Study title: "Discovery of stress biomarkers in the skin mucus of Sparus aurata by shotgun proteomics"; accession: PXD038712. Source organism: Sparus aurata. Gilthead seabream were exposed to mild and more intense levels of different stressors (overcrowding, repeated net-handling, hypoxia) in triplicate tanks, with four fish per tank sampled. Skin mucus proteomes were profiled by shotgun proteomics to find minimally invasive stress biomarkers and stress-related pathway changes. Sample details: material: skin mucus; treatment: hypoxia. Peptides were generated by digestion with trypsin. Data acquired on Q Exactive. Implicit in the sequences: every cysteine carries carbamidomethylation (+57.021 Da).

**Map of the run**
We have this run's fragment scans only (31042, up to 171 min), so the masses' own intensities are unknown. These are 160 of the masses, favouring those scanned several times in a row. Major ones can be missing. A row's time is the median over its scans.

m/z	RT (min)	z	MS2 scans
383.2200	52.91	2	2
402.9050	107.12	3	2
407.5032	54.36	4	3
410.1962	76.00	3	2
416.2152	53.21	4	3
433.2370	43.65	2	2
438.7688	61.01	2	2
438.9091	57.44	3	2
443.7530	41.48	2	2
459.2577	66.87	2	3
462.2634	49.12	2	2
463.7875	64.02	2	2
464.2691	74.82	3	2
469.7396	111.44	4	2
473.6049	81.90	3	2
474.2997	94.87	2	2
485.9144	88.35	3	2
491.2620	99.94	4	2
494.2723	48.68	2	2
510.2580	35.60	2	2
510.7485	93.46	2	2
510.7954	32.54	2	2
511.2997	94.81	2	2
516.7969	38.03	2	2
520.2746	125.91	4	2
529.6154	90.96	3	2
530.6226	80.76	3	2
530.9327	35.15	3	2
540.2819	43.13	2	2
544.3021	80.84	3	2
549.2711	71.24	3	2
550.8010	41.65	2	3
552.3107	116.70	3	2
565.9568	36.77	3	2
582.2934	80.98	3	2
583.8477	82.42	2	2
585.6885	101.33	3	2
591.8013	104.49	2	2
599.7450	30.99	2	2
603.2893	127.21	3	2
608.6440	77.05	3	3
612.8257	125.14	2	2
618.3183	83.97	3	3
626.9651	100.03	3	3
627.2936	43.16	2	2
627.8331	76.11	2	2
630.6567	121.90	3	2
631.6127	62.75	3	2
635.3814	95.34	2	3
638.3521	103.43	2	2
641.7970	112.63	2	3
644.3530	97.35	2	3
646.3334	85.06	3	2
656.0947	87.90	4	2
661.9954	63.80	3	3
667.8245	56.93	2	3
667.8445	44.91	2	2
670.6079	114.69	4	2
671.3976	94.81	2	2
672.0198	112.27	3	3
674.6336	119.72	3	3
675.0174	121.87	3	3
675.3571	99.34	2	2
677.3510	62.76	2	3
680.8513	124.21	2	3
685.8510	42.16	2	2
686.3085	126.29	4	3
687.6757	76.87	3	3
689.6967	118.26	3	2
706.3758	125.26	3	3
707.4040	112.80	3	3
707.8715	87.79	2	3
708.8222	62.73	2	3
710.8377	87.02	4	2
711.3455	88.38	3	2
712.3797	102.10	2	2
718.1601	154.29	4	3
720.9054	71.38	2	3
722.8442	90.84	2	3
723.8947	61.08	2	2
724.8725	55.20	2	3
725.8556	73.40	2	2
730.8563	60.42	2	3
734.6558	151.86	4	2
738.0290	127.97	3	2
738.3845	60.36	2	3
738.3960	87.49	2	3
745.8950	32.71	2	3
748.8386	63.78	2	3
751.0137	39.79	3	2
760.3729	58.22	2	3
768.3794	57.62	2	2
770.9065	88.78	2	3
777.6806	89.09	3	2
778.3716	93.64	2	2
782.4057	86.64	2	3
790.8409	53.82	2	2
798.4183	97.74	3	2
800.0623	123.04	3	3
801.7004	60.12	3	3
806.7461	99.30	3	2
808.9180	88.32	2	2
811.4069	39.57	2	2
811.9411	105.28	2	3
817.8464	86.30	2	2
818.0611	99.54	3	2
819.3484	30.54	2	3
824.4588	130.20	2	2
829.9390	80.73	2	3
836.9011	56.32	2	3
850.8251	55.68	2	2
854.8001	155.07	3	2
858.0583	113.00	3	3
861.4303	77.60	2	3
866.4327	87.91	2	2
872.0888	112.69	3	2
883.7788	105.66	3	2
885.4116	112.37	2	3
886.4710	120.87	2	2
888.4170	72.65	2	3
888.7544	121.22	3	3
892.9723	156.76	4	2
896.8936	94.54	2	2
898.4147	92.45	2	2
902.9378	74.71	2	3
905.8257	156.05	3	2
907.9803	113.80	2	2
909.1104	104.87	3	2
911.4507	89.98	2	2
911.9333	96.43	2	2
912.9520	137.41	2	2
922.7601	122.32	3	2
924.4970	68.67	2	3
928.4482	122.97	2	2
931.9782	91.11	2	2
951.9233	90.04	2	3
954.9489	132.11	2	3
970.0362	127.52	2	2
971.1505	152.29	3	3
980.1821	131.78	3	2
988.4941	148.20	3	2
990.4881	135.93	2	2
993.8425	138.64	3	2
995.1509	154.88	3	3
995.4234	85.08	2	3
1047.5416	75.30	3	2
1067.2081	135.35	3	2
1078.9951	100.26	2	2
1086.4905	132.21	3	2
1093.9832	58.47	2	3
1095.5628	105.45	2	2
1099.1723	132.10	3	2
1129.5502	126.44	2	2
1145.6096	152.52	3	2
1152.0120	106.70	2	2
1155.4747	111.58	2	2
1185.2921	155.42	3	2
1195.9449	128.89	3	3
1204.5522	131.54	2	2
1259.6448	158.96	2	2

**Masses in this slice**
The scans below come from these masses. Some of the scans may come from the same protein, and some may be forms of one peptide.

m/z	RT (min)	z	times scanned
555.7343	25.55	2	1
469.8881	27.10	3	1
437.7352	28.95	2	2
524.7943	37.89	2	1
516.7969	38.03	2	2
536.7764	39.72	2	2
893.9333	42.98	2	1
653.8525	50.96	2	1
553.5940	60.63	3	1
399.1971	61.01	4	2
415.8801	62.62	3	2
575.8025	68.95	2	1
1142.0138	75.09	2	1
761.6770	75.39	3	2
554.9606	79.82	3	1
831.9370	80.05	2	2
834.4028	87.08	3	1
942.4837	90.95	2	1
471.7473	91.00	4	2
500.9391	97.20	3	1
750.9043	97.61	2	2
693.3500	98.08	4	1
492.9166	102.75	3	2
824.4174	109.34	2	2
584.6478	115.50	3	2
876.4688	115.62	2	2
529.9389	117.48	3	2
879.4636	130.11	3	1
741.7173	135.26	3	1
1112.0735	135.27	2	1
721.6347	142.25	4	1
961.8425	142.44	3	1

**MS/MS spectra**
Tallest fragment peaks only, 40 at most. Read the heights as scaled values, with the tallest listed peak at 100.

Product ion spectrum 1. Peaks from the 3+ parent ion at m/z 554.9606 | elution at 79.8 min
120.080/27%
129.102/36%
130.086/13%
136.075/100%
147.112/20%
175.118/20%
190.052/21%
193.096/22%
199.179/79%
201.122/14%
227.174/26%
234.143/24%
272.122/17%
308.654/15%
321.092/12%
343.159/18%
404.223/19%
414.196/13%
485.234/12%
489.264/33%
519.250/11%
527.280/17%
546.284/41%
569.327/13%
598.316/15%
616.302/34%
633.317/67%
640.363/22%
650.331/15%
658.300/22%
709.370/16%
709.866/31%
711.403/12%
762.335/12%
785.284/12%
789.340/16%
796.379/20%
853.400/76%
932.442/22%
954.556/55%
Putative peptide: LLAAEAAAVGYSGPGTSK (firm)
Fragment ions: y(1) = 147.112, y(2) = 234.143, y(5) = 489.264, y(6) = 546.284, y(7) = 633.317, y(8) = 796.379, y(9) = 853.400, b(2) = 227.174, b(6) = 569.327, b(7) = 640.363, b(8) = 711.403, y(1)-H2O = 129.102, y(1)-NH3 = 130.086, a(2) = 199.179, AAE internal = 272.122, AAEA internal = 343.159, imm Y = 136.075

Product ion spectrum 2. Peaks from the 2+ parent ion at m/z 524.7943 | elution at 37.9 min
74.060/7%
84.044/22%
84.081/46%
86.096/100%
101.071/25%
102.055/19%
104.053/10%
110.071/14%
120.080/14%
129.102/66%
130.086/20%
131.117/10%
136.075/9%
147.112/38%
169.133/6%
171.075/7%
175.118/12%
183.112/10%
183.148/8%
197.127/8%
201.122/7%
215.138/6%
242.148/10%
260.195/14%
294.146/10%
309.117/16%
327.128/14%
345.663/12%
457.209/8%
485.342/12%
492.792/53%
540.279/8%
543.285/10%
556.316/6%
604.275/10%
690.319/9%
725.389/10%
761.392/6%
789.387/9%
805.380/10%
Putative peptide: RGTVEM[+15.9949]VLK (firm)
Fragment ions: y(1) = 147.112, y(2) = 260.195, b(5) = 543.285, b(6) = 690.319, b(6)(2+) = 345.663, b(7) = 789.387, y(1)-H2O = 129.102, y(1)-NH3 = 130.086, b(7)-CH4SO = 725.389, a(7) = 761.392, parent-CH4SO(2+) = 492.792, imm T = 74.060, imm E-H2O = 84.044, imm K-NH3 = 84.081, imm L/I = 86.096, imm E = 102.055, imm M = 104.053

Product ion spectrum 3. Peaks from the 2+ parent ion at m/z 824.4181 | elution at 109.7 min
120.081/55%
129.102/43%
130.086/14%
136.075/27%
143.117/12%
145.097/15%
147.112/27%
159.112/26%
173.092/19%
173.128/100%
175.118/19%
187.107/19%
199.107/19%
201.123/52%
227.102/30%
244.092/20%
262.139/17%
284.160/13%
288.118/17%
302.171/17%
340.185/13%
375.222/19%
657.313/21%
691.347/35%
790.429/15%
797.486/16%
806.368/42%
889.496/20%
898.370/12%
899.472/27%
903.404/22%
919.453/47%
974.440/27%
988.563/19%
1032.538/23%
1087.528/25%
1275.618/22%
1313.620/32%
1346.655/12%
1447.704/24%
Putative peptide: TVTADQLLDCGVLDK (firm)
Fragment ions: y(1) = 147.112, y(2) = 262.139, y(3) = 375.222, y(6) = 691.347, y(7) = 806.368, y(8) = 919.453, y(9) = 1032.538, y(11) = 1275.618, y(12) = 1346.655, y(13) = 1447.704, b(2) = 201.123, b(3) = 302.171, y(1)-H2O = 129.102, y(1)-NH3 = 130.086, b(3)-H2O = 284.160, a(2) = 173.128, TA-CO internal = 145.097, TA internal = 173.092, DQ internal = 244.092, TAD internal = 288.118
Probably mixed in: SVFPELANNNEWAR (2+), giving y(1) = 175.118, b(2) = 187.107, y(7) = 903.404, y(8) = 974.440, y(9) = 1087.528, y(11) = 1313.620

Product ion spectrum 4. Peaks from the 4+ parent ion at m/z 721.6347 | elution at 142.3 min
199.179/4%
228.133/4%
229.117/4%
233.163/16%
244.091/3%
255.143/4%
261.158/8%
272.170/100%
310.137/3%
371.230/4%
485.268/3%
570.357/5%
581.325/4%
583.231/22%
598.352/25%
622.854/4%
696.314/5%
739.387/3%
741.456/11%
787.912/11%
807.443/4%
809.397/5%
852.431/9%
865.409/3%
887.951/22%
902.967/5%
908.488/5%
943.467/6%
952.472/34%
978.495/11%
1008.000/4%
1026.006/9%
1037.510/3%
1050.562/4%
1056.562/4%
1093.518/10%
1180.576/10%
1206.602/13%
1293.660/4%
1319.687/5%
Putative peptide: KENLLPPDSADLLLDAQAATGHIIDPR (good)
Fragment ions: y(2) = 272.170, y(7) = 807.443, y(8) = 908.488, y(10) = 1050.562, y(14)(2+) = 739.387, b(4) = 485.268, b(5) = 598.352, b(11) = 1180.576, b(12) = 1293.660, y(2)-NH3 = 255.143, b(5)-NH3 = 581.325, a(5) = 570.357, NL internal = 228.133, DL internal = 229.117, EN internal = 244.091, PPD internal = 310.137, PPDSAD internal = 583.231

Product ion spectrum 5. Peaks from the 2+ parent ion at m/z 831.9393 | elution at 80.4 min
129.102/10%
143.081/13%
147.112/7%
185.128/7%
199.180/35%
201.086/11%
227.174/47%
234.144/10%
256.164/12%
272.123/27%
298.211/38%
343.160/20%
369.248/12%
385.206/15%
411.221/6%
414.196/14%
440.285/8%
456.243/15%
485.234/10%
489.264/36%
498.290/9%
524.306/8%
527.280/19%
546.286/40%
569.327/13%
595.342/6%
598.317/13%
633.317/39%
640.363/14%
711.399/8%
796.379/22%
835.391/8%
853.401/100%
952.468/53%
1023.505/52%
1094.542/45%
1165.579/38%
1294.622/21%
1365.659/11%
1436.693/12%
Same neutral mass as scan 1, at another charge. Recurring here: scan 1's b(8), y(1), y(2), y(5), y(6), y(7), y(8) and y(9).
Putative peptide: LLAAEAAAVGYSGPGTSK (firm)
Fragment ions: y(1) = 147.112, y(2) = 234.144, y(5) = 489.264, y(6) = 546.286, y(7) = 633.317, y(8) = 796.379, y(9) = 853.401, y(10) = 952.468, y(11) = 1023.505, y(12) = 1094.542, y(13) = 1165.579, y(14) = 1294.622, y(15) = 1365.659, y(16) = 1436.693, b(2) = 227.174, b(3) = 298.211, b(4) = 369.248, b(5) = 498.290, b(6) = 569.327, b(7) = 640.363, b(8) = 711.399, y(1)-H2O = 129.102, y(9)-H2O = 835.391, a(2) = 199.180, AA internal = 143.081, LA internal = 185.128, AE internal = 201.086, LAA internal = 256.164, AAE internal = 272.123, AAEA internal = 343.160, LAAE internal = 385.206

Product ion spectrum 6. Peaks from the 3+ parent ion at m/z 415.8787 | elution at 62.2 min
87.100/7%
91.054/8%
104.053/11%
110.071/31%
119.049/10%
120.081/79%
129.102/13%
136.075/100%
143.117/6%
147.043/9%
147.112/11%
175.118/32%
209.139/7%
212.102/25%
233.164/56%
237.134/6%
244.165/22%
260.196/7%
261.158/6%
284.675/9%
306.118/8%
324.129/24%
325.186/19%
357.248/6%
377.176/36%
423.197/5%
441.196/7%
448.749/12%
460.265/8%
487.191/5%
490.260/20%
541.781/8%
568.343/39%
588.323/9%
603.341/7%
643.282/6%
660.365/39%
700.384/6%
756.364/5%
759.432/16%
Putative peptide: YGEHVGLLSDR (firm)
Fragment ions: y(1) = 175.118, y(3) = 377.176, y(4) = 490.260, y(5) = 603.341, y(6) = 660.365, y(7) = 759.432, y(8)(2+) = 448.749, y(10)(2+) = 541.781, b(4) = 487.191, b(6) = 643.282, b(7) = 756.364, HV-CO internal = 209.139, HV internal = 237.134, GEH-H2O internal = 306.118, GEH internal = 324.129, GEHV internal = 423.197, imm H = 110.071, imm Y = 136.075

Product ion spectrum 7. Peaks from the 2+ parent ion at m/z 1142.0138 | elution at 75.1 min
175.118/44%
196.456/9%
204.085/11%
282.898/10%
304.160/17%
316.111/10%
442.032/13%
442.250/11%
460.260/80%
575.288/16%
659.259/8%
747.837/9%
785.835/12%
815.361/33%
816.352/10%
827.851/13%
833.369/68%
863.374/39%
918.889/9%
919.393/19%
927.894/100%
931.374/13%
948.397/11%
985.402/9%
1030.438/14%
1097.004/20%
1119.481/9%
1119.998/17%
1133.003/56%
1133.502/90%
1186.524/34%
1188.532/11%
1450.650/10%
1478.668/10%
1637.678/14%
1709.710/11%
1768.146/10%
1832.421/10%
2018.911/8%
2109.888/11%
Putative peptide: LTVDEACYQGVVDEEDRER (firm)
Fragment ions: y(1) = 175.118, y(2) = 304.160, y(3) = 460.260, y(4) = 575.288, y(6) = 833.369, y(7) = 948.397, y(12)(2+) = 747.837, y(13)(2+) = 827.851, y(14)(2+) = 863.374, y(15)(2+) = 927.894, y(16)(2+) = 985.402, b(13) = 1450.650, y(3)-H2O = 442.250, y(6)-H2O = 815.361, y(7)-NH3 = 931.374, y(8)-NH3 = 1030.438, y(10)-NH3 = 1186.524, y(13)-NH3 = 1637.678, y(15)-H2O(2+) = 918.889, b(10)-H2O = 1119.481, parent-H2O(2+) = 1133.003, parent-NH3(2+) = 1133.502, DEA internal = 316.111, y(15)-H2O(2+) isotope = 919.393

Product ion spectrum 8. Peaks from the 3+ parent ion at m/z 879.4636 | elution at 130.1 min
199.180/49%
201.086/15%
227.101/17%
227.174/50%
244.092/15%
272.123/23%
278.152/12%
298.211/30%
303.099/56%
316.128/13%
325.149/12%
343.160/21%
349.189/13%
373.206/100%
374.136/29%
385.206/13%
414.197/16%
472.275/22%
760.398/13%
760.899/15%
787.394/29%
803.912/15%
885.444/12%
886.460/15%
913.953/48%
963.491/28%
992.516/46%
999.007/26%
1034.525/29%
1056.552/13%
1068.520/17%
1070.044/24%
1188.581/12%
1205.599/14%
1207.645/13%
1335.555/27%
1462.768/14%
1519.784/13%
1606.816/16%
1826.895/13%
Relative to scan 5, the neutral mass is about 973.50 Da heavier. Recurring here: scan 5's b(2) and b(3). Shifted by that mass: that scan's y(2) to 1207.645 (y(11) here), y(5) to 1462.768 (y(14) here), y(6) to 1519.784 (y(15) here), y(7) to 1606.816 (y(16) here), y(9) to 1826.895 (y(18) here).
Putative peptide: LLAAEAAAVGYSGPGTSKPLSAFQAMK (firm)
Fragment ions: y(2) = 278.152, y(3) = 349.189, y(9) = 992.516, y(11) = 1207.645, y(14) = 1462.768, y(15) = 1519.784, y(15)(2+) = 760.398, y(16) = 1606.816, y(16)(2+) = 803.912, y(17)(2+) = 885.444, y(18) = 1826.895, y(18)(2+) = 913.953, y(19)(2+) = 963.491, y(20)(2+) = 999.007, y(21)(2+) = 1034.525, y(22)(2+) = 1070.044, y(25)(2+) = 1205.599, b(2) = 227.174, b(3) = 298.211, a(2) = 199.180, AE internal = 201.086, AAE internal = 272.123, AAEA internal = 343.160, LAAE internal = 385.206, y(15)(2+) isotope = 760.899

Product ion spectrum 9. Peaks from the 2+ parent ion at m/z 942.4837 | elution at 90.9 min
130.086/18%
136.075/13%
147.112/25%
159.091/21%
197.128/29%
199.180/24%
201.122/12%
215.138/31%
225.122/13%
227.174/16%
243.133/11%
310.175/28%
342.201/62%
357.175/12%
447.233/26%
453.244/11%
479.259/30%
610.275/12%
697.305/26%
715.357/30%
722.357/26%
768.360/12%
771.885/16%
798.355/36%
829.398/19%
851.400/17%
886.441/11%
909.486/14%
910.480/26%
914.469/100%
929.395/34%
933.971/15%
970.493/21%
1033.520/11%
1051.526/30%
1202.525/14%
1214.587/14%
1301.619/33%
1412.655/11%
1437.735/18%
Putative peptide: LLDLQSYHPQLEHYK (firm)
Fragment ions: y(1) = 147.112, y(2) = 310.175, y(3) = 447.233, y(7) = 914.469, y(8) = 1051.526, y(9) = 1214.587, y(10) = 1301.619, y(12)(2+) = 771.885, y(13)(2+) = 829.398, b(2) = 227.174, b(3) = 342.201, b(8) = 970.493, b(12) = 1437.735, y(1)-NH3 = 130.086, y(8)-H2O = 1033.520, y(11)-NH3 = 1412.655, a(2) = 199.180, parent-NH3(2+) = 933.971, LE-CO internal = 215.138, LE-H2O internal = 225.122, LE internal = 243.133, DLQ internal = 357.175, PQLEHY internal = 768.360, imm Y = 136.075

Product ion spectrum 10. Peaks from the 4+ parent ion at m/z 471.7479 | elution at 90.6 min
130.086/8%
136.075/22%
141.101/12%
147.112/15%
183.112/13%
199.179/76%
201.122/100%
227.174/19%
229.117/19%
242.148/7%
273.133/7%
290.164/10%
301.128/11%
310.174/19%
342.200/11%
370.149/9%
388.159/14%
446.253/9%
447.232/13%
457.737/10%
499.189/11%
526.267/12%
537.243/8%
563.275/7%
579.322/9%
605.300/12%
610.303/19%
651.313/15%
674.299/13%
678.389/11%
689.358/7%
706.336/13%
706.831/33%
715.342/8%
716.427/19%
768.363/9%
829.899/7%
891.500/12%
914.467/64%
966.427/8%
Same neutral mass as scan 9, in a different charge state and at about the same time. Recurring here: scan 9's b(2), b(3), y(1), y(2), y(3) and y(7).
Putative peptide: LLDLQSYHPQLEHYK (firm)
Fragment ions: y(1) = 147.112, y(2) = 310.174, y(3) = 447.232, y(5) = 689.358, y(7) = 914.467, y(7)(2+) = 457.737, y(8)(2+) = 526.267, y(10)(2+) = 651.313, y(11)(2+) = 715.342, b(2) = 227.174, b(3) = 342.200, y(1)-NH3 = 130.086, y(11)-H2O(2+) = 706.336, y(11)-NH3(2+) = 706.831, a(2) = 199.179, LD-CO internal = 201.122, LD internal = 229.117, LQ internal = 242.148, YH-CO internal = 273.133, YH internal = 301.128, SYH-H2O internal = 370.149, SYH internal = 388.159, PQLEH internal = 605.300, PQLEHY internal = 768.363, imm Y = 136.075

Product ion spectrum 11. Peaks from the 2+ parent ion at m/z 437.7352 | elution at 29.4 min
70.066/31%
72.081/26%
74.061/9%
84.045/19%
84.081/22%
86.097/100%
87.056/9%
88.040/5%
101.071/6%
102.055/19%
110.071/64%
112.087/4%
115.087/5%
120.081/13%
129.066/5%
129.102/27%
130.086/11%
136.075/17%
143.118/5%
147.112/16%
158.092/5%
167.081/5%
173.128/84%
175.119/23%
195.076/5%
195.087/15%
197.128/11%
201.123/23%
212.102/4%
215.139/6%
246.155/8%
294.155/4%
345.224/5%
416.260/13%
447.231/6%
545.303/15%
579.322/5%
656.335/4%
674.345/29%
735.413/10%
Putative peptide: SLEEAVAR (firm)
Fragment ions: y(1) = 175.119, y(2) = 246.155, y(3) = 345.224, y(4) = 416.260, y(5) = 545.303, y(6) = 674.345, b(2) = 201.123, y(1)-NH3 = 158.092, y(6)-H2O = 656.335, a(2) = 173.128, imm V = 72.081, imm E-H2O = 84.045, imm L/I = 86.097, imm E = 102.055, imm R-NH3 = 112.087

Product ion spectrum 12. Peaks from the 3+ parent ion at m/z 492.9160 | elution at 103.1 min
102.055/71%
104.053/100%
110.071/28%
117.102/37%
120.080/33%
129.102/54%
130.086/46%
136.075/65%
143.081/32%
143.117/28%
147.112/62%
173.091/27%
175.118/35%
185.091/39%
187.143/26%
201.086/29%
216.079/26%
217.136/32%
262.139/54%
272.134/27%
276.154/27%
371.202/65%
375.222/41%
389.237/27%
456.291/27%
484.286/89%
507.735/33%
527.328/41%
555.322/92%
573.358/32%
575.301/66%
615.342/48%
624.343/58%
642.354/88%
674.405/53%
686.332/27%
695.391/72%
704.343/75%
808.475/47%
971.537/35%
Putative peptide: RDVLASMEAELDK (firm)
Fragment ions: y(1) = 147.112, y(2) = 262.139, y(3) = 375.222, y(5) = 575.301, y(6) = 704.343, b(2) = 272.134, b(3) = 371.202, b(4) = 484.286, b(5) = 555.322, b(6) = 642.354, y(1)-H2O = 129.102, y(1)-NH3 = 130.086, y(6)-H2O = 686.332, b(6)-H2O = 624.343, a(4) = 456.291, a(5) = 527.328, EA-CO internal = 173.091, EA internal = 201.086, imm E = 102.055, imm M = 104.053

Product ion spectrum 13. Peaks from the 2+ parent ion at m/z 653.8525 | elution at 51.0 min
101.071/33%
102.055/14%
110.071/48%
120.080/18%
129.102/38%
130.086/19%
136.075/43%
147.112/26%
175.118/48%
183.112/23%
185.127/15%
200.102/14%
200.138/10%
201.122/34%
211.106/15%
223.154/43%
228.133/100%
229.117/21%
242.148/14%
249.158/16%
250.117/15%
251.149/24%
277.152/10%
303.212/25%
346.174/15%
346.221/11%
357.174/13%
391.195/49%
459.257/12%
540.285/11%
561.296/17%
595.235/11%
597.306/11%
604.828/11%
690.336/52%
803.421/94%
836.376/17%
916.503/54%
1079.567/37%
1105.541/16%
Putative peptide: LNYLLEEEKR (firm)
Fragment ions: y(1) = 175.118, y(2) = 303.212, y(4) = 561.296, y(5) = 690.336, y(6) = 803.421, y(7) = 916.503, y(8) = 1079.567, y(8)(2+) = 540.285, y(9)(2+) = 597.306, b(2) = 228.133, b(3) = 391.195, b(2)-NH3 = 211.106, a(2) = 200.138, YL-CO internal = 249.158, YL internal = 277.152, imm E = 102.055, imm Y = 136.075

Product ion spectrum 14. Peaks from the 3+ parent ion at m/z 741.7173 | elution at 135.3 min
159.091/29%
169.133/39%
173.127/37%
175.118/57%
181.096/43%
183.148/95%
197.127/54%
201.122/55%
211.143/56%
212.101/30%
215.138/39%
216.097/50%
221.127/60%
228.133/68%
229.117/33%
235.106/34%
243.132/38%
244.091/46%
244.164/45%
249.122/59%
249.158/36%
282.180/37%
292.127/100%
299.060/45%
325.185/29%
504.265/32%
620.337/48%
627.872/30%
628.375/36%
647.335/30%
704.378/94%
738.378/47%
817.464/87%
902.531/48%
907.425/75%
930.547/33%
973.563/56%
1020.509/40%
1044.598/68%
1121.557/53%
Putative peptide: YQLELSQSQDTLLSIEEVK (good)
Fragment ions: y(4) = 504.265, y(6) = 704.378, y(7) = 817.464, y(8) = 930.547, b(2) = 292.127, b(5) = 647.335
Probably mixed in: LNPLAAGLNLSASLK (2+), giving b(2) = 228.133, b(3) = 325.185, y(9) = 902.531, y(10) = 973.563, y(11) = 1044.598

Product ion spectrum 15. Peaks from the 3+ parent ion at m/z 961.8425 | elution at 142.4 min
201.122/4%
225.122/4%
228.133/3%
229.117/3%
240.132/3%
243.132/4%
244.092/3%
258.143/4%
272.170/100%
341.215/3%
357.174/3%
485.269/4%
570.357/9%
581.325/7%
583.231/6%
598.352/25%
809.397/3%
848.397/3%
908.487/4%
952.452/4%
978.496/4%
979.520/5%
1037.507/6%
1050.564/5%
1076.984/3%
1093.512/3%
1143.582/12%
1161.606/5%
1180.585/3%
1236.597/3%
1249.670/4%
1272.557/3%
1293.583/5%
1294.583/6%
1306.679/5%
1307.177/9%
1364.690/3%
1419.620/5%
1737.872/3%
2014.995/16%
The same neutral mass as scan 4, at another charge and at about the same time. Shared peaks include that scan's b(4), b(5), b(11), y(2), y(8) and y(10).
Putative peptide: KENLLPPDSADLLLDAQAATGHIIDPR (good)
Fragment ions: y(2) = 272.170, y(8) = 908.487, y(9) = 979.520, y(10) = 1050.564, y(12) = 1249.670, y(13) = 1364.690, y(22)(2+) = 1143.582, b(2) = 258.143, b(4) = 485.269, b(5) = 598.352, b(11) = 1180.585, b(25)(2+) = 1306.679, y(11)-NH3 = 1161.606, b(2)-H2O = 240.132, b(5)-NH3 = 581.325, a(5) = 570.357, DL-CO internal = 201.122, NL internal = 228.133, DL internal = 229.117, EN internal = 244.092, NLL internal = 341.215, ENL internal = 357.174, PPDSAD internal = 583.231, b(25)(2+) isotope = 1307.177

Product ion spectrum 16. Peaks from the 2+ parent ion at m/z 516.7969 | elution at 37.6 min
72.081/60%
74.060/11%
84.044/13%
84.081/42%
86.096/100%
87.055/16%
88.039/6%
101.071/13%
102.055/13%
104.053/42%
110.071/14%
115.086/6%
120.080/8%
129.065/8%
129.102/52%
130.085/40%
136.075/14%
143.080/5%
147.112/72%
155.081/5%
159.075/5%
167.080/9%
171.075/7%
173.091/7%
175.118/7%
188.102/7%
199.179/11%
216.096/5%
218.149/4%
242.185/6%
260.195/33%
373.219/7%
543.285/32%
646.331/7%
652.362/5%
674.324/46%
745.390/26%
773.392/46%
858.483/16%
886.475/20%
Compared with scan 2, this peptide measures about 15.99 Da lighter. Recurring here: that scan's b(5), y(1) and y(2). Moved by the same mass: that scan's b(6) to 674.324, b(7) to 773.392.
Putative peptide: RGTVEMVLK (firm)
Fragment ions: y(1) = 147.112, y(2) = 260.195, b(5) = 543.285, b(6) = 674.324, b(7) = 773.392, b(8) = 886.475, y(1)-H2O = 129.102, y(1)-NH3 = 130.085, y(2)-H2O = 242.185, a(6) = 646.331, a(8) = 858.483, GT internal = 159.075, imm V = 72.081, imm T = 74.060, imm E-H2O = 84.044, imm K-NH3 = 84.081, imm L/I = 86.096, imm E = 102.055, imm M = 104.053

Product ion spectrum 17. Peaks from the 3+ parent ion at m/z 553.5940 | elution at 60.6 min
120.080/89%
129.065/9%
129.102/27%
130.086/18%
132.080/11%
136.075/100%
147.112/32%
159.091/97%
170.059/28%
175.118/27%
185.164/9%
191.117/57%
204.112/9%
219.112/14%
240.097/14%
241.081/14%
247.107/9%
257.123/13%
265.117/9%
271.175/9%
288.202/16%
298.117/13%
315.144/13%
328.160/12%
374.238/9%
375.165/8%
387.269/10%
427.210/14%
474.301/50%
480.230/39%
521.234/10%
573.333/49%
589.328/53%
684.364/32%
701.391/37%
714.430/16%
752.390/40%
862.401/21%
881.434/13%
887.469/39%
Putative peptide: YTQQQEEYDSVLR (firm)
Fragment ions: y(1) = 175.118, y(2) = 288.202, y(3) = 387.269, y(4) = 474.301, y(5) = 589.328, y(6) = 752.390, y(7) = 881.434, b(2) = 265.117, b(4) = 521.234, y(2)-NH3 = 271.175, b(2)-H2O = 247.107, b(3)-H2O = 375.165, imm Y = 136.075

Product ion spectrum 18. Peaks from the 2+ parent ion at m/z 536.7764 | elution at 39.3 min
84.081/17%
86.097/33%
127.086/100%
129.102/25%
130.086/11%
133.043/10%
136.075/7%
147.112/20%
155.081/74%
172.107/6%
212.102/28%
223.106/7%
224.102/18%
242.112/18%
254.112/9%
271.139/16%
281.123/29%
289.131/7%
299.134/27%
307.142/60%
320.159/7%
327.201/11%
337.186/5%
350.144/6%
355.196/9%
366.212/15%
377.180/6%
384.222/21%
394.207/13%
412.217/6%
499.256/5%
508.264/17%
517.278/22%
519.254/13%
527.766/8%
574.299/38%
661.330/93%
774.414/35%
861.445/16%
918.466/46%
Putative peptide: GPGSISGPLCK (firm)
Fragment ions: y(1) = 147.112, y(2) = 307.142, y(4) = 517.278, y(5) = 574.299, y(6) = 661.330, y(7) = 774.414, y(8) = 861.445, y(9) = 918.466, y(10)(2+) = 508.264, b(2) = 155.081, b(3) = 212.102, b(4) = 299.134, b(5) = 412.217, y(1)-H2O = 129.102, y(1)-NH3 = 130.086, y(2)-H2O = 289.131, b(4)-H2O = 281.123, b(5)-H2O = 394.207, a(2) = 127.086, a(4) = 271.139, a(5) = 384.222, parent-H2O(2+) = 527.766, PGS-H2O internal = 224.102, PGS internal = 242.112, PGSI internal = 355.196, imm K-NH3 = 84.081, imm L/I = 86.097, imm C(cam) = 133.043

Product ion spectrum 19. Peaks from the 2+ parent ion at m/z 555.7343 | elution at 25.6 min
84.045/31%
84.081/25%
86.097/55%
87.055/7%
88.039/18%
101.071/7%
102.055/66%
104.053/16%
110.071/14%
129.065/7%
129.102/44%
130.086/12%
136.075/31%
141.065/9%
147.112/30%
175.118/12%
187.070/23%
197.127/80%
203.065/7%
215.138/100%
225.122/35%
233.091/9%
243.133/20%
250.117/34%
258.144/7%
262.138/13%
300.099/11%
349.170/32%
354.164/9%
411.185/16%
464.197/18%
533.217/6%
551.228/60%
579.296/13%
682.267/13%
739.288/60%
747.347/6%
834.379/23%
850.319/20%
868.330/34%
Putative peptide: ELEGMSDSDK (firm)
Fragment ions: y(1) = 147.112, y(2) = 262.138, y(3) = 349.170, y(4) = 464.197, y(5) = 551.228, y(6) = 682.267, y(7) = 739.288, y(8) = 868.330, b(2) = 243.133, y(1)-H2O = 129.102, y(1)-NH3 = 130.086, y(5)-H2O = 533.217, y(8)-H2O = 850.319, b(2)-H2O = 225.122, b(3)-H2O = 354.164, b(4)-H2O = 411.185, a(1) = 102.055, a(2) = 215.138, EG internal = 187.070, SD internal = 203.065, imm E-H2O = 84.045, imm K-NH3 = 84.081, imm L/I = 86.097, imm D = 88.039, imm M = 104.053

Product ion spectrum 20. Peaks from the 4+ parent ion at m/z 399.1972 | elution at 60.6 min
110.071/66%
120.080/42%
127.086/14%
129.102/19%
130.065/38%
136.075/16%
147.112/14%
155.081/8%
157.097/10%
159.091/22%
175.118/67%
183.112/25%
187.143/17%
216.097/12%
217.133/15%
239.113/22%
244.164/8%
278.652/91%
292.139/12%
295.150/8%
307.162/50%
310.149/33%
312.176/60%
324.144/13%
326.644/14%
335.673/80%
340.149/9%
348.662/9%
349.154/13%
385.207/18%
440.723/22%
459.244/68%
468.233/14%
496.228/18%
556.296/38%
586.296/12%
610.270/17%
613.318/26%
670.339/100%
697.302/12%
Putative peptide: ATHWNSQVGGPFHR (firm)
Fragment ions: y(1) = 175.118, y(2) = 312.176, y(3) = 459.244, y(4) = 556.296, y(4)(2+) = 278.652, y(5) = 613.318, y(5)(2+) = 307.162, y(6) = 670.339, y(6)(2+) = 335.673, y(7)(2+) = 385.207, b(3) = 310.149, b(4) = 496.228, b(5) = 610.270, b(6) = 697.302, b(6)(2+) = 349.154, y(2)-NH3 = 295.150, y(8)-NH3(2+) = 440.723, b(2)-H2O = 155.081, b(3)-H2O = 292.139, b(6)-H2O(2+) = 340.149, a(4) = 468.233, VG-CO internal = 129.102, VG internal = 157.097, SQ internal = 216.097, TH internal = 239.113, HW internal = 324.144, imm H = 110.071, imm F = 120.080, imm W = 159.091

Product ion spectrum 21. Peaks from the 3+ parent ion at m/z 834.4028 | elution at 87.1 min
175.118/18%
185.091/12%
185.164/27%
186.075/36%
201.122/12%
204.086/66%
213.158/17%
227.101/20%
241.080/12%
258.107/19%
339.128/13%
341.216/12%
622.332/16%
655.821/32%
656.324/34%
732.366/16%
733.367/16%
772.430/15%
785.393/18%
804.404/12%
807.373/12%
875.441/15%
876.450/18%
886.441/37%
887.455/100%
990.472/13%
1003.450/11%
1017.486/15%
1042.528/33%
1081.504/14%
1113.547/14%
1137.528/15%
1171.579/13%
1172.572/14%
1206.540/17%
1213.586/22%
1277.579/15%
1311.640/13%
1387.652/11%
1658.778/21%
Putative peptide: RPELYLDPESEEGVTYTSMKR with an M+1 precursor (firm)
Fragment ions: y(1) = 175.118, y(5) = 622.332, y(6) = 785.393, y(7) = 886.441, y(9) = 1042.528, y(10) = 1171.579, y(12) = 1387.652, y(14)(2+) = 807.373, b(6) = 772.430, b(7) = 887.455, b(9) = 1113.547, VT internal = 201.122, PE internal = 227.101, y(10) isotope = 1172.572

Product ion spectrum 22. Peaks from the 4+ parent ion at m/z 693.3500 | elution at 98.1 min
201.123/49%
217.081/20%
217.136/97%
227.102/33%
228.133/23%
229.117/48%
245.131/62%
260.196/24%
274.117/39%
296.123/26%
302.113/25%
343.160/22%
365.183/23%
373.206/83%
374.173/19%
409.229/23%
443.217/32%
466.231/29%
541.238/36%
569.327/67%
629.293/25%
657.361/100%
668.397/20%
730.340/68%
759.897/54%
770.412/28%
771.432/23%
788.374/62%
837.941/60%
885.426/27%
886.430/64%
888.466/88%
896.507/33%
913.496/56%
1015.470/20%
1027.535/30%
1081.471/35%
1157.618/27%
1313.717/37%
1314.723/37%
Putative peptide: ALNKRPELYLDPESEEGVTYTSMK (good)
Fragment ions: y(3) = 365.183, y(4) = 466.231, y(5) = 629.293, y(6) = 730.340, y(8) = 886.430, y(9) = 1015.470, b(11) = 1313.717, b(11)(2+) = 657.361, b(13)(2+) = 770.412, b(11) isotope = 1314.723
Probably mixed in: VENFDLVPVPEK (2+), giving b(2) = 229.117, b(3) = 343.160, y(3) = 373.206, y(5) = 569.327, y(6) = 668.397, y(8) = 896.507, y(10) = 1157.618

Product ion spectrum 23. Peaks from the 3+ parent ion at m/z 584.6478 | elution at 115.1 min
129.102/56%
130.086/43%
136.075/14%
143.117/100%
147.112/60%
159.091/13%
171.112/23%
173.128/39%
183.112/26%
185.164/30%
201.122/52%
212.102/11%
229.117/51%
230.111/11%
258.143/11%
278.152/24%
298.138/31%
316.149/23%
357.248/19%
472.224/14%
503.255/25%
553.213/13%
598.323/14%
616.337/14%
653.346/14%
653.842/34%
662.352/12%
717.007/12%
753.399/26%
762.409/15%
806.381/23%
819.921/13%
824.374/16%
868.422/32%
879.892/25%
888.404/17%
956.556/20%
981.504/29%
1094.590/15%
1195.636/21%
Putative peptide: IDSIQTLIDHINNQK (firm)
Fragment ions: y(1) = 147.112, y(4) = 503.255, y(5) = 616.337, y(6) = 753.399, y(7) = 868.422, y(8) = 981.504, y(9) = 1094.590, y(10) = 1195.636, y(10)(2+) = 598.323, y(11)(2+) = 662.352, y(13)(2+) = 762.409, y(14)(2+) = 819.921, b(2) = 229.117, b(3) = 316.149, y(1)-H2O = 129.102, y(1)-NH3 = 130.086, y(2)-NH3 = 258.143, y(11)-H2O(2+) = 653.346, y(11)-NH3(2+) = 653.842, b(3)-H2O = 298.138, a(2) = 201.122, QT-H2O internal = 212.102, QT internal = 230.111

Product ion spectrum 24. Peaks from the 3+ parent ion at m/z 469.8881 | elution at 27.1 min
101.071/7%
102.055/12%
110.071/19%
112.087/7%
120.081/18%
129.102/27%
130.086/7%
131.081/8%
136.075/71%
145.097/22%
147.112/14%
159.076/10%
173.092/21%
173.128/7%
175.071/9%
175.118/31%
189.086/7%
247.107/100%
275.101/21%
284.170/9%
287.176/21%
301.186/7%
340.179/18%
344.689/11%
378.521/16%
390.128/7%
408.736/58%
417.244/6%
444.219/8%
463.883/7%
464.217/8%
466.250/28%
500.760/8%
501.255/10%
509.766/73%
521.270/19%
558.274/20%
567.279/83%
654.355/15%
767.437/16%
Putative peptide: [-17.0265]-QYDSDKDRLER (firm)
Fragment ions: y(1) = 175.118, y(3) = 417.244, y(4)(2+) = 287.176, y(5)(2+) = 344.689, y(6)(2+) = 408.736, y(7)(2+) = 466.250, y(8)(2+) = 509.766, y(8)(3+) = 340.179, y(9)(2+) = 567.279, y(9)(3+) = 378.521, b(2) = 275.101, b(3) = 390.128, y(8)-H2O(2+) = 500.760, y(8)-NH3(2+) = 501.255, y(9)-H2O(2+) = 558.274, a(2) = 247.107, parent-H2O(3+) = 463.883, imm Q = 101.071, imm E = 102.055, imm R-NH3 = 112.087, imm Y = 136.075, parent-H2O(3+) isotope = 464.217

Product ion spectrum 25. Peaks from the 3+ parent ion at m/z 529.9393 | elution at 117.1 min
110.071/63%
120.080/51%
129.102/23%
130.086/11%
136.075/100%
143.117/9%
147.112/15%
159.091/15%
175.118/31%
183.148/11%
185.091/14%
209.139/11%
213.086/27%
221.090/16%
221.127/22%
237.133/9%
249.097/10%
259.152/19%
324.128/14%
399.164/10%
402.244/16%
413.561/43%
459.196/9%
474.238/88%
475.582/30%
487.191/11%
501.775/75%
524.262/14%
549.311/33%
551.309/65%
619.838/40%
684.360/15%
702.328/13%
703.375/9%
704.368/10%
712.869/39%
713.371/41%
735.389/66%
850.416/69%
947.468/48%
Against scan 6, this peptide measures about 342.18 Da heavier. Recurring here: scan 6's b(4) and y(1). Moved by the same mass, divided by the ion's charge: scan 6's y(8)(2+) to 619.838 (y(10)(2+) here), y(10)(2+) to 712.869 (y(12)(2+) here).
Putative peptide: YGEHVGLLSDRWR (firm)
Fragment ions: y(1) = 175.118, y(3)(2+) = 259.152, y(8)(2+) = 501.775, y(9)(2+) = 551.309, y(10)(2+) = 619.838, y(10)(3+) = 413.561, y(11)(2+) = 684.360, y(12)(2+) = 712.869, y(12)(3+) = 475.582, b(2) = 221.090, b(4) = 487.191, y(5)-NH3 = 702.328, a(4) = 459.196, parent-NH3(3+) = 524.262, HV-CO internal = 209.139, HV internal = 237.133, GEH internal = 324.128, imm H = 110.071, imm Y = 136.075, imm W = 159.091, y(12)(2+) isotope = 713.371

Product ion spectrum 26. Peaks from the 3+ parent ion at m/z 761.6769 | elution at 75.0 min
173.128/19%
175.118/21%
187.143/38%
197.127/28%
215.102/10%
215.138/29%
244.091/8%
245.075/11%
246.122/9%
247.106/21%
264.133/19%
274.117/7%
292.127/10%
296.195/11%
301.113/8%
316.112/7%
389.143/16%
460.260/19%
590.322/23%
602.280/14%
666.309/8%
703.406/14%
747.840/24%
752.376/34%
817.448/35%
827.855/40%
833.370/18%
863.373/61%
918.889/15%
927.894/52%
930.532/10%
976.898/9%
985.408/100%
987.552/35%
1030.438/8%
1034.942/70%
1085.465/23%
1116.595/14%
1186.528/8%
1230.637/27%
The same neutral mass as scan 7, in a different charge state and at about the same time. Shared peaks include scan 7's y(1), y(3), y(6), y(12)(2+), y(13)(2+), y(14)(2+), y(15)(2+) and y(16)(2+).
Putative peptide: LTVDEACYQGVVDEEDRER (firm)
Fragment ions: y(1) = 175.118, y(3) = 460.260, y(6) = 833.370, y(10)(2+) = 602.280, y(11)(2+) = 666.309, y(12)(2+) = 747.840, y(13)(2+) = 827.855, y(14)(2+) = 863.373, y(15)(2+) = 927.894, y(16)(2+) = 985.408, y(17)(2+) = 1034.942, y(18)(2+) = 1085.465, b(2) = 215.138, y(8)-NH3 = 1030.438, y(10)-NH3 = 1186.528, y(15)-H2O(2+) = 918.889, y(16)-NH3(2+) = 976.898, b(2)-H2O = 197.127, b(3)-H2O = 296.195, a(2) = 187.143, VD internal = 215.102, DE internal = 245.075, DEA internal = 316.112
Probably mixed in: QYNEGLNLSNTIR (2+), giving b(2) = 292.127, y(5) = 590.322, y(6) = 703.406, y(7) = 817.448, y(8) = 930.532, y(9) = 987.552, y(10) = 1116.595, y(11) = 1230.637

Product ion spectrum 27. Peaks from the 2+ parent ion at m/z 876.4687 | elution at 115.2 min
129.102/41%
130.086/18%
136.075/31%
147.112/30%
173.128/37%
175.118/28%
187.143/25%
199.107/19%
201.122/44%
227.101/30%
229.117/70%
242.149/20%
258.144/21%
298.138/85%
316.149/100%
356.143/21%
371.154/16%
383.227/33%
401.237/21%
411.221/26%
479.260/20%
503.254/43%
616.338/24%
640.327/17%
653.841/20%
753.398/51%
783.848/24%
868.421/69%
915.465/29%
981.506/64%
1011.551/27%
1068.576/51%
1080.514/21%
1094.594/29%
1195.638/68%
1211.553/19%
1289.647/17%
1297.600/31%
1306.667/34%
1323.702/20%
The same neutral mass as scan 23, at another charge and at about the same time. Recurring here: that scan's y(1), y(4), y(5), y(6), y(7), y(8), y(9) and y(10).
Putative peptide: IDSIQTLIDHINNQK (firm)
Fragment ions: y(1) = 147.112, y(4) = 503.254, y(5) = 616.338, y(6) = 753.398, y(7) = 868.421, y(8) = 981.506, y(9) = 1094.594, y(10) = 1195.638, y(11) = 1323.702, b(2) = 229.117, b(3) = 316.149, y(1)-H2O = 129.102, y(1)-NH3 = 130.086, y(2)-NH3 = 258.144, y(11)-NH3 = 1306.667, y(11)-NH3(2+) = 653.841, b(3)-H2O = 298.138, b(4)-H2O = 411.221, b(6)-H2O = 640.327, a(2) = 201.122, IQ internal = 242.149, LIDH internal = 479.260

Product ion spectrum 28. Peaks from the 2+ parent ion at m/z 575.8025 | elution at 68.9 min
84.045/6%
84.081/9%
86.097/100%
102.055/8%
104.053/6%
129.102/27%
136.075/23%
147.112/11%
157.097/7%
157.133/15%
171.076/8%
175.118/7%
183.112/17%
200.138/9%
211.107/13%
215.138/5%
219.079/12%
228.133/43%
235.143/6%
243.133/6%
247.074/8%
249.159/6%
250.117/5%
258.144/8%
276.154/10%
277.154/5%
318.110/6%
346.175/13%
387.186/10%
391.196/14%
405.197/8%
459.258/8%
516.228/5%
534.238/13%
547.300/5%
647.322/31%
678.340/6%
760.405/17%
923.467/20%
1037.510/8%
Against scan 13, the neutral mass is about 156.10 Da lighter. Recurring here: that scan's b(2) and b(3). Moved by the same mass: that scan's y(2) to 147.112 (y(1) here), y(4) to 405.197 (y(3) here), y(5) to 534.238 (y(4) here), y(6) to 647.322 (y(5) here), y(7) to 760.405 (y(6) here).
Putative peptide: LNYLLEEEK (firm)
Fragment ions: y(1) = 147.112, y(2) = 276.154, y(3) = 405.197, y(4) = 534.238, y(5) = 647.322, y(6) = 760.405, y(7) = 923.467, y(8) = 1037.510, b(2) = 228.133, b(3) = 391.196, y(1)-H2O = 129.102, y(2)-H2O = 258.144, y(3)-H2O = 387.186, y(4)-H2O = 516.228, b(2)-NH3 = 211.107, a(2) = 200.138, LE-CO internal = 215.138, LE internal = 243.133, YL-CO internal = 249.159, YL internal = 277.154, imm E-H2O = 84.045, imm K-NH3 = 84.081, imm L/I = 86.097, imm E = 102.055, imm Y = 136.075

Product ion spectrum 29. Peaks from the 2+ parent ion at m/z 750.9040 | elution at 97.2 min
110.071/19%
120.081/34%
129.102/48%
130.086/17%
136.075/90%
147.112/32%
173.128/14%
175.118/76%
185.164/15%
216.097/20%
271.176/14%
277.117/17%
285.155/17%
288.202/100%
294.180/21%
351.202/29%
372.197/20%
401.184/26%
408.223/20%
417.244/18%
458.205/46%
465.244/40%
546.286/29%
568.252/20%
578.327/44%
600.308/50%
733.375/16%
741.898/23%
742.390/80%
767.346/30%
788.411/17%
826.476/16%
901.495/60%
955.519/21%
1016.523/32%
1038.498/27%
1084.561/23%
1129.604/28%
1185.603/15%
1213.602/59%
Putative peptide: NTRIDLLEEELR (firm)
Fragment ions: y(1) = 175.118, y(2) = 288.202, y(3) = 417.244, y(4) = 546.286, y(6) = 788.411, y(7) = 901.495, y(8) = 1016.523, y(9) = 1129.604, b(2) = 216.097, b(3) = 372.197, b(5) = 600.308, b(7) = 826.476, b(8) = 955.519, b(9) = 1084.561, b(10) = 1213.602, y(2)-NH3 = 271.176, a(10) = 1185.603, parent-H2O(2+) = 741.898, parent-NH3(2+) = 742.390

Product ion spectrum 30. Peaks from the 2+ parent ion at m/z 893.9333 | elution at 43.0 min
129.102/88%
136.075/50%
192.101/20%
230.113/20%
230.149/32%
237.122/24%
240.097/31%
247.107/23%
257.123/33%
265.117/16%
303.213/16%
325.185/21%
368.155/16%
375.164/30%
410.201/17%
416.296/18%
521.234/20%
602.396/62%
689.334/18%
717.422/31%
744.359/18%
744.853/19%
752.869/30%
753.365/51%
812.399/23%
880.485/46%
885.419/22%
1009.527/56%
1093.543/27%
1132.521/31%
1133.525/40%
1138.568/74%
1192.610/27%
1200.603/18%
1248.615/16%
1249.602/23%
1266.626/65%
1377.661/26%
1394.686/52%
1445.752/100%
Relative to scan 17, the neutral mass is about 128.09 Da heavier. Recurring here: that scan's b(2) and b(4). Moved by the same mass: that scan's y(1) to 303.213 (y(2) here), y(2) to 416.296 (y(3) here), y(4) to 602.396 (y(5) here), y(5) to 717.422 (y(6) here), y(6) to 880.485 (y(7) here).
Putative peptide: YTQQQEEYDSVLRK (firm)
Fragment ions: y(2) = 303.213, y(3) = 416.296, y(5) = 602.396, y(6) = 717.422, y(7) = 880.485, y(8) = 1009.527, y(9) = 1138.568, y(10) = 1266.626, y(11) = 1394.686, y(13)(2+) = 812.399, b(2) = 265.117, b(4) = 521.234, y(1)-H2O = 129.102, y(10)-H2O = 1248.615, y(10)-NH3 = 1249.602, y(11)-NH3 = 1377.661, y(11)-NH3(2+) = 689.334, y(12)-H2O(2+) = 752.869, y(12)-NH3(2+) = 753.365, b(2)-H2O = 247.107, b(3)-H2O = 375.164, a(2) = 237.122, parent-NH3(2+) = 885.419, TQ internal = 230.113, QQ internal = 257.123, imm Y = 136.075

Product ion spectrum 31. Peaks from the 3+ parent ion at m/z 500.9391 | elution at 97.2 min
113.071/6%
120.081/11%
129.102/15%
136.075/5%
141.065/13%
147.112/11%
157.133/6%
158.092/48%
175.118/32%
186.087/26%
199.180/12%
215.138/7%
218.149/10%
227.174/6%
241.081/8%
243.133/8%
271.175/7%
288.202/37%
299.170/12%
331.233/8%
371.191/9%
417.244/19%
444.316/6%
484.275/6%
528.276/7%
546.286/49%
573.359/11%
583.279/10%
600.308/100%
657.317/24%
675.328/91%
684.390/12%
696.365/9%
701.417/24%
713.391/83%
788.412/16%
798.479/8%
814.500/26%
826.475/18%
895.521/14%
Same neutral mass as scan 29, in a different charge state and at about the same time. Shared peaks include scan 29's b(5), b(7), y(1), y(2), y(3), y(4) and y(6).
Putative peptide: NTRIDLLEEELR (firm)
Fragment ions: y(1) = 175.118, y(2) = 288.202, y(3) = 417.244, y(4) = 546.286, y(5) = 675.328, y(6) = 788.412, b(5) = 600.308, b(6) = 713.391, b(7) = 826.475, y(1)-NH3 = 158.092, y(2)-NH3 = 271.175, y(4)-H2O = 528.276, y(5)-H2O = 657.317, b(5)-NH3 = 583.279, b(6)-NH3 = 696.365, a(7) = 798.479, LL-CO internal = 199.180, LE-CO internal = 215.138, LL internal = 227.174, LE internal = 243.133
Probably mixed in: NALQELLAK (2+), giving y(1) = 147.112, b(2) = 186.087, y(2) = 218.149, b(3) = 299.170, y(3) = 331.233, y(4) = 444.316, y(5) = 573.359, y(6) = 701.417, y(7) = 814.500

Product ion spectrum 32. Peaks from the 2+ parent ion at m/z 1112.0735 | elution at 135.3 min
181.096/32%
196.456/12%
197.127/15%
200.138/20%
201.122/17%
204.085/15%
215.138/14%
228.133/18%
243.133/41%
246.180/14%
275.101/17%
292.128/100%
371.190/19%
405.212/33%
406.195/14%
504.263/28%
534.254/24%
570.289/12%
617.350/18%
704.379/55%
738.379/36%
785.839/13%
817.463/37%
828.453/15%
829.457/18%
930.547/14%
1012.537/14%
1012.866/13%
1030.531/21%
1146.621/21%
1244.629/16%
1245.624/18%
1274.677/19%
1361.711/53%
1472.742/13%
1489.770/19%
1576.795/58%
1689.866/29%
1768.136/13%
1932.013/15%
Same neutral mass as scan 14, at another charge and at about the same time. Shared peaks include that scan's b(2), y(4), y(6), y(7) and y(8).
Putative peptide: YQLELSQSQDTLLSIEEVK (firm)
Fragment ions: y(2) = 246.180, y(4) = 504.263, y(5) = 617.350, y(6) = 704.379, y(7) = 817.463, y(8) = 930.547, y(10) = 1146.621, y(11) = 1274.677, y(12) = 1361.711, y(13) = 1489.770, y(14) = 1576.795, y(17) = 1932.013, y(18)(2+) = 1030.531, b(2) = 292.128, b(3) = 405.212, b(4) = 534.254, y(13)-NH3 = 1472.742, b(2)-NH3 = 275.101, TL-H2O internal = 197.127, LS internal = 201.122, TL internal = 215.138, LE internal = 243.133, QLE internal = 371.190

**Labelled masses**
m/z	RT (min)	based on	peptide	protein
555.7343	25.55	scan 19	ELEGMSDSDK	Desmoplakin b (A0A671W225)
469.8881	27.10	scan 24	[-17.0265]-QYDSDKDRLER	Desmoplakin b (A0A671W225)
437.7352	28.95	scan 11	SLEEAVAR	Desmoplakin b (A0A671W225)
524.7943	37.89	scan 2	RGTVEM[+15.9949]VLK	Desmoplakin b (A0A671W225)
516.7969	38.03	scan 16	RGTVEMVLK	Desmoplakin b (A0A671W225)
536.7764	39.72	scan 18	GPGSISGPLCK	Desmoplakin b (A0A671W225)
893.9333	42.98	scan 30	YTQQQEEYDSVLRK	Desmoplakin b (A0A671W225)
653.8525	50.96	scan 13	LNYLLEEEKR	Desmoplakin b (A0A671W225)
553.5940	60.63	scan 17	YTQQQEEYDSVLR	Desmoplakin b (A0A671W225)
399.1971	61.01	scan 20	ATHWNSQVGGPFHR	Desmoplakin b (A0A671W225)
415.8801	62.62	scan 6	YGEHVGLLSDR	Desmoplakin b (A0A671W225)
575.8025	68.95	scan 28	LNYLLEEEK	Desmoplakin b (A0A671W225)
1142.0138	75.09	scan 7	LTVDEACYQGVVDEEDRER	Desmoplakin b (A0A671W225)
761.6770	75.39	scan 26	LTVDEACYQGVVDEEDRER	Desmoplakin b (A0A671W225)
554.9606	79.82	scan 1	LLAAEAAAVGYSGPGTSK	Desmoplakin b (A0A671W225)
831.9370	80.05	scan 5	LLAAEAAAVGYSGPGTSK	Desmoplakin b (A0A671W225)
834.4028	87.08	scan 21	RPELYLDPESEEGVTYTSMKR with an M+1 precursor	Desmoplakin b (A0A671W225)
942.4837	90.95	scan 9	LLDLQSYHPQLEHYK	Desmoplakin b (A0A671W225)
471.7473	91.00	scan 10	LLDLQSYHPQLEHYK	Desmoplakin b (A0A671W225)
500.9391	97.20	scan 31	NTRIDLLEEELR	Desmoplakin b (A0A671W225)
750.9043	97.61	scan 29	NTRIDLLEEELR	Desmoplakin b (A0A671W225)
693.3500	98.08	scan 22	ALNKRPELYLDPESEEGVTYTSMK	Desmoplakin b (A0A671W225)
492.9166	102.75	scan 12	RDVLASMEAELDK	Desmoplakin b (A0A671W225)
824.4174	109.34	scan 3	TVTADQLLDCGVLDK	Desmoplakin b (A0A671W225)
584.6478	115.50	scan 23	IDSIQTLIDHINNQK	Desmoplakin b (A0A671W225)
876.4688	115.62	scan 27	IDSIQTLIDHINNQK	Desmoplakin b (A0A671W225)
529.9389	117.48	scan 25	YGEHVGLLSDRWR	Desmoplakin b (A0A671W225)
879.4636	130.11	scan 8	LLAAEAAAVGYSGPGTSKPLSAFQAMK	Desmoplakin b (A0A671W225)
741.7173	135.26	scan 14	YQLELSQSQDTLLSIEEVK	Desmoplakin b (A0A671W225)
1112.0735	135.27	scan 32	YQLELSQSQDTLLSIEEVK	Desmoplakin b (A0A671W225)
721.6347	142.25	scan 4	KENLLPPDSADLLLDAQAATGHIIDPR	Desmoplakin b (A0A671W225)
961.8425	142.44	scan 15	KENLLPPDSADLLLDAQAATGHIIDPR	Desmoplakin b (A0A671W225)

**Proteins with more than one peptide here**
- Scans 1, 2, 3, 4, 5, 6, 7, 8, 9, 10, 11, 12, 13, 14, 15, 16, 17, 18, 19, 20, 21, 22, 23, 24, 25, 26, 27, 28, 29, 30, 31 and 32: 24 peptides of Desmoplakin b (LOC115591463, A0A671W225). These scans cover residues 824-833, 917-943, 951-963, 973-987, 1012-1026, 1036-1044, 1126-1137, 1152-1178, 1209-1218, 1227-1240, 1376-1386, 1454-1468, 1508-1518, 1526-1552, 1557-1602 and 1651-1675 of its 4676 residues.